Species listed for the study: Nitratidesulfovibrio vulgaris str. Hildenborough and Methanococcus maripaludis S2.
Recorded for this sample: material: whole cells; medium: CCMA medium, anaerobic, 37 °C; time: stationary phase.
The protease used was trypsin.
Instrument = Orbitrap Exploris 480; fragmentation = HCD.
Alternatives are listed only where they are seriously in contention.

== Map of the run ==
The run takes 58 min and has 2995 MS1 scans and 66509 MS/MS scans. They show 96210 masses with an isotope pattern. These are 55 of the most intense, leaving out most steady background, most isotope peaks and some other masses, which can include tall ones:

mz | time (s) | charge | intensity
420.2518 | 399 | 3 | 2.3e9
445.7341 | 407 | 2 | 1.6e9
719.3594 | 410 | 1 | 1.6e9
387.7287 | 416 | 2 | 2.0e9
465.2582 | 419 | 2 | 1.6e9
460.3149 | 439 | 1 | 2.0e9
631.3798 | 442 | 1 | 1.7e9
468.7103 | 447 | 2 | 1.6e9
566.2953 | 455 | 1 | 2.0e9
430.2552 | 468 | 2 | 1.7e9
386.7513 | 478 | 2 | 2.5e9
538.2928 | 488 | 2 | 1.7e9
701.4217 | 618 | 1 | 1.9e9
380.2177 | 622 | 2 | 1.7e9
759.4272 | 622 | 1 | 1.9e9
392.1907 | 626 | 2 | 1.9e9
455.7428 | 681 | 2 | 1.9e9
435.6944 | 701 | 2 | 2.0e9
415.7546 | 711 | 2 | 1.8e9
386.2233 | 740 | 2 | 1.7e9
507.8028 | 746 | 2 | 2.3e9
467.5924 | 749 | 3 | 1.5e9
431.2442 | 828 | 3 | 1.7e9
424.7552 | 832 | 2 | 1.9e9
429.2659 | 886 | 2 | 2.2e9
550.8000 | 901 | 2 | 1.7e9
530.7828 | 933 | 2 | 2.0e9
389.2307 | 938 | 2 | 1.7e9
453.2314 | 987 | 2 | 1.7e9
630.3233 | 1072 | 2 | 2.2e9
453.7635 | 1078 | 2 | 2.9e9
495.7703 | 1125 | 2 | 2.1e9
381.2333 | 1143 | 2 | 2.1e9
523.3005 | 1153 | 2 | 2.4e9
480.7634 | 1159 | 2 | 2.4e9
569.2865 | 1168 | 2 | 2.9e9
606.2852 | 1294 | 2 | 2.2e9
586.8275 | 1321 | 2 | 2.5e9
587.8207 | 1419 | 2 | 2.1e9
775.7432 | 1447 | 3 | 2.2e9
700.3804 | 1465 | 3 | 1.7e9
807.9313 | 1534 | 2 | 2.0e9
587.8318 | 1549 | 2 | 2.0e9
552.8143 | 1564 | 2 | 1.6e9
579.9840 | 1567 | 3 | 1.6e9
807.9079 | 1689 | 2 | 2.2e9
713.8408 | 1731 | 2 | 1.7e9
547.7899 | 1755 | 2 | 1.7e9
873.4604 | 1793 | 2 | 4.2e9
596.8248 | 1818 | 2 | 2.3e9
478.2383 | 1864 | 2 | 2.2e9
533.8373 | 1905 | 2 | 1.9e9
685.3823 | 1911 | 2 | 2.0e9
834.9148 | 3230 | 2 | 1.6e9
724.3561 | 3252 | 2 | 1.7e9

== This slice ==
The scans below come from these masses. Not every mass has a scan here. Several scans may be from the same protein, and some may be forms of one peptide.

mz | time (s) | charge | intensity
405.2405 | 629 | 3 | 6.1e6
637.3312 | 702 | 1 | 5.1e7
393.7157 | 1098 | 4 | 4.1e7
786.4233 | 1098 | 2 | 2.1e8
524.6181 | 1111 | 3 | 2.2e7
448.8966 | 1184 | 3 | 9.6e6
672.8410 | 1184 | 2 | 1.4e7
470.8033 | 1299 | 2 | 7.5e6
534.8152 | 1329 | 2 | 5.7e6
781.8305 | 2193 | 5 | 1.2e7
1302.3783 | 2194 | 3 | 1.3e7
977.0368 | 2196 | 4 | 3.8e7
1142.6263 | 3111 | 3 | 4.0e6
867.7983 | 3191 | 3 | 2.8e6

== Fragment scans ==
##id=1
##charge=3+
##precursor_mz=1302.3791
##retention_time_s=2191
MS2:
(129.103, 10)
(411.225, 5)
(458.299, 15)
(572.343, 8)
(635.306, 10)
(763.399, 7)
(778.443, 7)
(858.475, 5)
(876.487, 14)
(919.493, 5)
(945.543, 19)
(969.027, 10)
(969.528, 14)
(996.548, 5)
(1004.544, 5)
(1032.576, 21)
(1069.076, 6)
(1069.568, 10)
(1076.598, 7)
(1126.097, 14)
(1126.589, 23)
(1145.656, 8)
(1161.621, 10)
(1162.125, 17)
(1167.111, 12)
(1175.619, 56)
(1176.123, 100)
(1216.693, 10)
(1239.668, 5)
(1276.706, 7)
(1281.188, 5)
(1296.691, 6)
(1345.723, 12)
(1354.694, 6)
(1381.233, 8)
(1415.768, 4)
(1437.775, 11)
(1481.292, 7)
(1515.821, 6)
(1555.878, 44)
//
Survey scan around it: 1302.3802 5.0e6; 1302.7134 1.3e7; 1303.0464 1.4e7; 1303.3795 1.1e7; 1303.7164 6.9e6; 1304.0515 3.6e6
Explained peaks:
129.103: y1-H2O
411.225: int(PLEA)
458.299: y4
572.343: y5
635.306: b5
763.399: b6
778.443: y14++
858.475: b7-H2O
876.487: b7
919.493: b16++
945.543: y8
969.027: b17++
969.528: b17++ isotope
1004.544: b18++
1032.576: y9
1069.076: b19++
1076.598: b9
1126.097: b20++
1126.589: b20++ isotope
1145.656: y10
1167.111: b21-NH3++
1175.619: b21++
1176.123: b21++ isotope
1216.693: y11
1239.668: b10
1296.691: parent-NH3+++
1354.694: b11
1555.878: y14
Rank 1: VKYEDKISLYDAKGNLVAENVPLEAISPLYNPTIK
Estimated confidence: 99%
Close rivals: none in contention

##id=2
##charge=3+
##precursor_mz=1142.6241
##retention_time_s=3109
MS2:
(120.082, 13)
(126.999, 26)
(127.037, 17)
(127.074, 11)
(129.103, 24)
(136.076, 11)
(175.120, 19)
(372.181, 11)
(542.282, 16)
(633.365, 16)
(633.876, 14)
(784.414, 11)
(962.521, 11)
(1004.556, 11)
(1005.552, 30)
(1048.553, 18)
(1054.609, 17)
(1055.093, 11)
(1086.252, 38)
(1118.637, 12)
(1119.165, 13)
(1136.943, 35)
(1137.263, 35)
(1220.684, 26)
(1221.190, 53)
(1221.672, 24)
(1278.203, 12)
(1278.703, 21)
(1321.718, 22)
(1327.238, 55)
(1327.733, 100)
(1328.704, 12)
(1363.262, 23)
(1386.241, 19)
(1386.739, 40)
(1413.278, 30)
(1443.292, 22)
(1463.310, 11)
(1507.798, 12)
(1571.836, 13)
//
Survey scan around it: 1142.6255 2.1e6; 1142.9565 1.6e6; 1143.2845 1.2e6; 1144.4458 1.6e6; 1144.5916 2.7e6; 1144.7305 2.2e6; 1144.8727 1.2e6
Explained peaks:
120.082: imm(F)
175.120: y1
372.181: int(IEE)
542.282: b5
633.365: y12++
784.414: b7
1054.609: y20++
1118.637: y21++
1136.943: parent-NH3+++
1220.684: y23++
1221.190: y23++ isotope
1278.203: y24++
1278.703: y24++ isotope
1321.718: y25++
1386.241: y26++
1386.739: y26++ isotope
1571.836: y29++
Rank 1: AVIEELESDGFKVMQ[+0.9840]AAELVPGLRAPEGVLTR
Estimated confidence: 85%
Close rivals: none in contention

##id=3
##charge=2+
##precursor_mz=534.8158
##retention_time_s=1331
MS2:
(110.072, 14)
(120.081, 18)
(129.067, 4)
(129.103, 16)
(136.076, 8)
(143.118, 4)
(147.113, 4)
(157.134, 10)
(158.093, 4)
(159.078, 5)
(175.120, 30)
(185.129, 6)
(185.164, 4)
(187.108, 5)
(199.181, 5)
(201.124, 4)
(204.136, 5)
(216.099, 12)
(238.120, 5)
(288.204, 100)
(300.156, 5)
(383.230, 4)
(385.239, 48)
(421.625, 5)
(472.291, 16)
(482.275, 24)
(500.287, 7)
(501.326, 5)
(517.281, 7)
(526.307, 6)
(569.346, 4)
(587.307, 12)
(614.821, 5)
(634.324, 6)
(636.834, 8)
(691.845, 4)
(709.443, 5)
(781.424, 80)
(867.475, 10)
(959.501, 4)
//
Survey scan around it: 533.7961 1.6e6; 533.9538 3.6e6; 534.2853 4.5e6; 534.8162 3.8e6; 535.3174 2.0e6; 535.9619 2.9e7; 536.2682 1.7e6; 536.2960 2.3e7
Explained peaks:
157.134: a2
158.093: y1-NH3
175.120: y1
185.129: b2
288.204: y2
300.156: b3
385.239: y6++
482.275: y4-H2O
500.287: y4
569.346: b5
781.424: b7
867.475: y7-NH3
Rank 1: ALDLRPDLR
Estimated confidence: 99%
Close rivals: none in contention

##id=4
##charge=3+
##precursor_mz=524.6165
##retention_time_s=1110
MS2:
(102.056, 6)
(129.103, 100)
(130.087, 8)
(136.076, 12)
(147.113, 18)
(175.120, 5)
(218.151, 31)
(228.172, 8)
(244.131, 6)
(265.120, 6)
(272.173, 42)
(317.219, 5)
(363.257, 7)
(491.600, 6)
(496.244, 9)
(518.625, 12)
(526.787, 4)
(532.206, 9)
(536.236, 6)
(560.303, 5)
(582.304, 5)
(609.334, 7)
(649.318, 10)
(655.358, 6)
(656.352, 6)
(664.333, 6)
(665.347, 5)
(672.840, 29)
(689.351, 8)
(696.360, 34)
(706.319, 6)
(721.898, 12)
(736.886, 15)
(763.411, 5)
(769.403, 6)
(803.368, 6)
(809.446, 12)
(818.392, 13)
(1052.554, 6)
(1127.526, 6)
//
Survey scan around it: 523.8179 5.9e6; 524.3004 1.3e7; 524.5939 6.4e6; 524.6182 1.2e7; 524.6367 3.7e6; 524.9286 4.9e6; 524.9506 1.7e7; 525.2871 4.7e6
Explained peaks:
102.056: imm(E)
129.103: y1-H2O
130.087: y1-NH3
136.076: imm(Y)
147.113: y1
218.151: y2
228.172: b2
244.131: int(DK)
496.244: y4
526.787: y9++
536.236: int(KYED)
582.304: y10-H2O++
609.334: y5
664.333: y11-NH3++
672.840: y11++
696.360: y6
736.886: y12++
763.411: b6
809.446: y7
Rank 1: VKYEDKISLYDAK
Estimated confidence: 99%
Close rivals: none in contention
Looks chimeric with: KHFIENPGDFDPR (3+), giving y1 175.120, y2 272.173, b5 655.358, y6 706.319, b6 769.403, y7 803.368

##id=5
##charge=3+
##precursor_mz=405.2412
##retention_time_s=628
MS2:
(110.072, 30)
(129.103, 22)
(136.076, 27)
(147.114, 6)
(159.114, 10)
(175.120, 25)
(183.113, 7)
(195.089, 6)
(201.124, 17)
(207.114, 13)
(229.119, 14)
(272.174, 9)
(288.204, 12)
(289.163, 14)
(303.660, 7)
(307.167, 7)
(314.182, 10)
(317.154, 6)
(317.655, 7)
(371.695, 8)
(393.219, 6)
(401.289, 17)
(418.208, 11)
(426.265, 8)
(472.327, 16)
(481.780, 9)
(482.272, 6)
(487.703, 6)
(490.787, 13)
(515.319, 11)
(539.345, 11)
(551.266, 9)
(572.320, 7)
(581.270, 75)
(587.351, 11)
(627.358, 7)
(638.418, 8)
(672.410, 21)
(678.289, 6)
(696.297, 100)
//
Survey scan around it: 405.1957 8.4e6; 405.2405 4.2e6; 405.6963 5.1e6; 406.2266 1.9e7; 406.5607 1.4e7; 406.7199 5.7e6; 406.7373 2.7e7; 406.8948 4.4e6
Explained peaks:
175.120: y1
288.204: y2
314.182: b6++
371.695: b7++
401.289: y3
472.327: y4
587.351: y5
627.358: b6
Rank 1: LRGKGDDALLR
Estimated confidence: 99%
Close rivals: none in contention

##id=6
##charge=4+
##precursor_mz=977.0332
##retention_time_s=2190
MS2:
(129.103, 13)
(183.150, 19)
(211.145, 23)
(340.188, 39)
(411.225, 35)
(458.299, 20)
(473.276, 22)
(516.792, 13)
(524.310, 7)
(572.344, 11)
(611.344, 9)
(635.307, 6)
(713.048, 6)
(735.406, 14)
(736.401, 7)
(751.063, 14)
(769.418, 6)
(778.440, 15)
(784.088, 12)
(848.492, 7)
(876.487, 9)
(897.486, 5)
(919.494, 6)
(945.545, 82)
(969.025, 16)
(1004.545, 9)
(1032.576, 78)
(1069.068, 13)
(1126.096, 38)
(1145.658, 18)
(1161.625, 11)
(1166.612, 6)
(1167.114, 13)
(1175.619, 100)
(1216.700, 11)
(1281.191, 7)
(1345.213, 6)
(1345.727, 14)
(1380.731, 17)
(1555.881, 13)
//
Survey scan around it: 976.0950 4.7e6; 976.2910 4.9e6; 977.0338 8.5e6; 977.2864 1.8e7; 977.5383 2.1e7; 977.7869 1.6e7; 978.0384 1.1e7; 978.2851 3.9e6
The same neutral mass as scan 1, in a different charge state and at about the same time. The peaks in common include that scan's y4, y5, y8, y9, y10, y11, y14 and y14++.
Explained peaks:
129.103: y1-H2O
211.145: b2-NH3
340.188: int(PLE)
411.225: int(PLEA)
458.299: y4
473.276: y8++
516.792: y9++
524.310: int(PLEAI)
572.344: y5
611.344: int(PLEAIS)
635.307: b5
713.048: b19+++
735.406: y6
751.063: b20+++
778.440: y14++
784.088: b21+++
848.492: y7
876.487: b7
919.494: b16++
945.545: y8
969.025: b17++
1004.545: b18++
1032.576: y9
1069.068: b19++
1126.096: b20++
1145.658: y10
1166.612: b21-H2O++
1167.114: b21-NH3++
1175.619: b21++
1216.700: y11
1345.213: b24++
1345.727: b24++ isotope
1380.731: b25++
1555.881: y14
Rank 1: VKYEDKISLYDAKGNLVAENVPLEAISPLYNPTIK
Estimated confidence: 99%
Close rivals: none in contention

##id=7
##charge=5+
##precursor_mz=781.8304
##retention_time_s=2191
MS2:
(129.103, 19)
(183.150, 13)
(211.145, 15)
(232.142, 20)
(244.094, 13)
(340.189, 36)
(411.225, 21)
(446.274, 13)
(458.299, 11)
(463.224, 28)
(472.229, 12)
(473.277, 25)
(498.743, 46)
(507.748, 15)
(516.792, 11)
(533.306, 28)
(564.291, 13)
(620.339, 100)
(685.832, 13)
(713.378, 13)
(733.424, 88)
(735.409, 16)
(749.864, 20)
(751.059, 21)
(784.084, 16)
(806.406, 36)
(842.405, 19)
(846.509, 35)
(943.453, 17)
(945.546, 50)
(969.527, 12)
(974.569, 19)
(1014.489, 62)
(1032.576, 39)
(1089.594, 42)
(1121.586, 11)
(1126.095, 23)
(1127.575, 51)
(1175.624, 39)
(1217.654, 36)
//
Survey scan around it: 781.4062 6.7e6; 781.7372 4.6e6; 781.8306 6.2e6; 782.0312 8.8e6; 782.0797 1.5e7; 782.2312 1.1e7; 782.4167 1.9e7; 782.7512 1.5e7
The same neutral mass as scan 1, in a different charge state and at about the same time. Recurring here: that scan's b20++, b21++, y4, y8 and y9.
Explained peaks:
129.103: y1-H2O
211.145: b2-NH3
340.189: int(PLE)
411.225: int(PLEA)
458.299: y4
463.224: int(LYDA)
473.277: y8++
516.792: y9++
620.339: b10++
713.378: b12++
735.409: y6
751.059: b20+++
784.084: b21+++
945.546: y8
1032.576: y9
1126.095: b20++
1175.624: b21++
Rank 1: VKYEDKISLYDAKGNLVAENVPLEAISPLYNPTIK
Estimated confidence: 60%
Close rivals: none in contention
Looks chimeric with: KGGEGGVDAATAIQDQLISSTLGR (3+), giving y2 232.142, y4 446.274, y5 533.306, y7 733.424, b10 842.405, y8 846.509, b11 943.453, y9 974.569, b12 1014.489, y10 1089.594, b13 1127.575, y11 1217.654

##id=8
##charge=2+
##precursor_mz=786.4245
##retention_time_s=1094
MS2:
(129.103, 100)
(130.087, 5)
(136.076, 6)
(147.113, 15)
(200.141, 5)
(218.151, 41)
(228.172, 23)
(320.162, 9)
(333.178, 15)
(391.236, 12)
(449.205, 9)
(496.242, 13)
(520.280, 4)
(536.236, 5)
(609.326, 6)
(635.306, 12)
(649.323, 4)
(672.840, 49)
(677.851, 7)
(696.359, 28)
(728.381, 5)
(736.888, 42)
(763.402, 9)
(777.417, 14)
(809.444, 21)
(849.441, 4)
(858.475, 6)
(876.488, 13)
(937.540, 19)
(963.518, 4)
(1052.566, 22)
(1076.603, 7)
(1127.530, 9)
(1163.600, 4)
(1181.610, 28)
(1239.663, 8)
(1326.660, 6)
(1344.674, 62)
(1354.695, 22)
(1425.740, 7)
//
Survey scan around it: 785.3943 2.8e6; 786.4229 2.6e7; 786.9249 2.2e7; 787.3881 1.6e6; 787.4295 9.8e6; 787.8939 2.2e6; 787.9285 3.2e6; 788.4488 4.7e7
Same neutral mass as scan 4, at another charge and at about the same time. Recurring here: scan 4's y1, y2, y4, y5, y6, y7, y11++ and y12++.
Explained peaks:
129.103: y1-H2O
130.087: y1-NH3
136.076: imm(Y)
147.113: y1
200.141: y2-H2O
218.151: y2
228.172: b2
333.178: y3
391.236: b3
496.242: y4
520.280: b4
536.236: int(KYED)
609.326: y5
635.306: b5
672.840: y11++
677.851: b11++
696.359: y6
728.381: y12-NH3++
736.888: y12++
763.402: b6
777.417: parent-H2O++
809.444: y7
858.475: b7-H2O
876.488: b7
937.540: y8
963.518: b8
1052.566: y9
1076.603: b9
1163.600: y10-H2O
1181.610: y10
1239.663: b10
1326.660: y11-H2O
1344.674: y11
1354.695: b11
1425.740: b12
Rank 1: VKYEDKISLYDAK
Estimated confidence: 99%
Close rivals: none in contention

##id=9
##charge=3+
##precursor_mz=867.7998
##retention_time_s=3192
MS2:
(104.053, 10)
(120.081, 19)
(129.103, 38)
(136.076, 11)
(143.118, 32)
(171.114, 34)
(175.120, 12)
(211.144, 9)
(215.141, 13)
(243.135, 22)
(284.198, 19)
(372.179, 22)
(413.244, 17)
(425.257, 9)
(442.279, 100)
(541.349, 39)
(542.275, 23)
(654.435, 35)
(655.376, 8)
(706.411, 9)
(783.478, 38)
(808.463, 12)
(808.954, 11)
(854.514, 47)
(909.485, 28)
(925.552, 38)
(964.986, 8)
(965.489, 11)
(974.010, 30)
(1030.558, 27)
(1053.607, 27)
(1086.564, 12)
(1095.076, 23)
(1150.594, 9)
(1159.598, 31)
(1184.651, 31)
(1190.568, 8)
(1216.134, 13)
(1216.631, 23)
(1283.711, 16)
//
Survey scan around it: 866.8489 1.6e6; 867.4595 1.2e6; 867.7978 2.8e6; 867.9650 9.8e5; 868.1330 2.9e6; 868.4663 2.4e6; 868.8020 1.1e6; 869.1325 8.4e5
Relative to scan 2, the neutral mass is about 824.47 Da lighter. Recurring here: scan 2's y1. Shifted by that mass, divided by the ion's charge: that scan's y21++ to 706.411 (y13++ here), y23++ to 808.463 (y15++ here), y25++ to 909.485 (y17++ here), y26++ to 974.010 (y18++ here), y29++ to 1159.598 (y21++ here).
Explained peaks:
104.053: imm(M)
120.081: imm(F)
143.118: a2
171.114: b2
175.120: y1
215.141: int(IE-CO)
243.135: int(IE)
284.198: b3
372.179: int(IEE)
413.244: b4
425.257: y4-NH3
442.279: y4
541.349: y5
654.435: y6
655.376: b6
706.411: y13++
783.478: y7
808.463: y15++
854.514: y8
909.485: y17++
925.552: y9
965.489: y18-NH3++
974.010: y18++
1030.558: y19++
1053.607: y10
1086.564: y20-NH3++
1095.076: y20++
1150.594: y21-H2O++
1159.598: y21++
1184.651: y11
1190.568: b11
1216.134: y22++
1216.631: y22++ isotope
1283.711: y12
Rank 1: AVIEELESDGFKVMQAAELVPGLR
Estimated confidence: 99%
Close rivals: none in contention

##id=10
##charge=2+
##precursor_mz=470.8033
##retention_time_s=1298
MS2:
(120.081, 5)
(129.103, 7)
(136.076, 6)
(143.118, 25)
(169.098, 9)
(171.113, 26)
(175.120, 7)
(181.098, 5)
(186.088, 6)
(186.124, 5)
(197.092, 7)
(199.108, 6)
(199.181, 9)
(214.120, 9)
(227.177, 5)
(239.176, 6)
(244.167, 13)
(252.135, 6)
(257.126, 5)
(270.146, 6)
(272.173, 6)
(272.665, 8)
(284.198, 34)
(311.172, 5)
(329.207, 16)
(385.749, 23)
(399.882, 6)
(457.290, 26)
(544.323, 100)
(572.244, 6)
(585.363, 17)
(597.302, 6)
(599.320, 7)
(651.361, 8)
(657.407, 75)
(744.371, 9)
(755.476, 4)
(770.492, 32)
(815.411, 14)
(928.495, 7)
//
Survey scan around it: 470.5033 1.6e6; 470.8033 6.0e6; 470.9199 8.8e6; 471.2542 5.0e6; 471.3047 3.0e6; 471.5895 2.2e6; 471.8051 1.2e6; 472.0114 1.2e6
Explained peaks: -
Rank 1: no confident match

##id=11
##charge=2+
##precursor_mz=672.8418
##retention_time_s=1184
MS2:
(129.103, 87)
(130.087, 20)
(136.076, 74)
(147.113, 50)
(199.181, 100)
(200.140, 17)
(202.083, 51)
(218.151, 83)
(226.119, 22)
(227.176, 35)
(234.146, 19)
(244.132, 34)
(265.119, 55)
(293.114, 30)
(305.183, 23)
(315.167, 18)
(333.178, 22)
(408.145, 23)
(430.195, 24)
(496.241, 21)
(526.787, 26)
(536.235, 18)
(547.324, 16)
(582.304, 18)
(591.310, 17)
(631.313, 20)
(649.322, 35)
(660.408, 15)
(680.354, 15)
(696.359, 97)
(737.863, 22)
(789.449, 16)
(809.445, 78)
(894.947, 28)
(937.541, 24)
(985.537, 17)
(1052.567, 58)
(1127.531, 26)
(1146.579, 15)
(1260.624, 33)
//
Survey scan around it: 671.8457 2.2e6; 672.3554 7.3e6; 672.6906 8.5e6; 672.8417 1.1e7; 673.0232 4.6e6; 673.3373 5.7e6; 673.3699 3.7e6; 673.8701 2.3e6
Against scan 4, this peptide measures about 227.16 Da lighter. Shared peaks include scan 4's y1, y2, y4, y6, y7 and y9++.
Explained peaks:
129.103: y1-H2O
130.087: y1-NH3
136.076: imm(Y)
147.113: y1
200.140: y2-H2O
218.151: y2
244.132: int(DK)
265.119: a2
293.114: b2
315.167: y3-H2O
333.178: y3
408.145: b3
496.241: y4
526.787: y9++
536.235: b4
582.304: y10-H2O++
591.310: y10++
631.313: b5-H2O
649.322: b5
696.359: y6
809.445: y7
937.541: y8
1052.567: y9
1127.531: b9
Rank 1: YEDKISLYDAK
Estimated confidence: 99%
Close rivals: none in contention
Looks chimeric with: ILSNIDVNNNEELNKASK (3+), giving b2 227.176, y2 234.146, y3 305.183, y5 547.324, y6 660.408, y7 789.449, y10 1146.579, y11 1260.624

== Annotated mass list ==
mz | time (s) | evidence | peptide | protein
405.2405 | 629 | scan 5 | LRGKGDDALLR | DUF1009 domain-containing protein (Q729I5)
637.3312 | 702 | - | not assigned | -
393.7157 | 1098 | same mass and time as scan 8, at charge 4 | VKYEDKISLYDAK | mcrB
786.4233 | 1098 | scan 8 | VKYEDKISLYDAK | mcrB
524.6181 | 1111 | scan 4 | VKYEDKISLYDAK | mcrB
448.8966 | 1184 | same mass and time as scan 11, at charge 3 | YEDKISLYDAK | mcrB
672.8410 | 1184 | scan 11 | YEDKISLYDAK | mcrB
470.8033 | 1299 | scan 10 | not assigned | -
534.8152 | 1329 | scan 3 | ALDLRPDLR | DUF1009 domain-containing protein (Q729I5)
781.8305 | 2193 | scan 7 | VKYEDKISLYDAKGNLVAENVPLEAISPLYNPTIK (uncertain) | mcrB, if the peptide is right
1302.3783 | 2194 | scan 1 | VKYEDKISLYDAKGNLVAENVPLEAISPLYNPTIK | mcrB
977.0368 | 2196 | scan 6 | VKYEDKISLYDAKGNLVAENVPLEAISPLYNPTIK | mcrB
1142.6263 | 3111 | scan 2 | AVIEELESDGFKVMQ[+0.9840]AAELVPGLRAPEGVLTR | DUF1009 domain-containing protein (Q729I5)
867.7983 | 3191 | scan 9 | AVIEELESDGFKVMQAAELVPGLR | DUF1009 domain-containing protein (Q729I5)

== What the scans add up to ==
- Scans 1, 4, 6, 8 and 11: 3 peptides of Methyl-coenzyme M reductase subunit beta (mcrB, Q6LWZ9, Methanococcus maripaludis). These scans cover residues 2-36 of its 443 residues. Scan 7 may belong here too.
- Scans 2, 3, 5 and 9: 4 peptides of DUF1009 domain-containing protein (DVU_2365, Q729I5, Nitratidesulfovibrio vulgaris). These scans cover residues 79-87 and 95-137 of its 274 residues.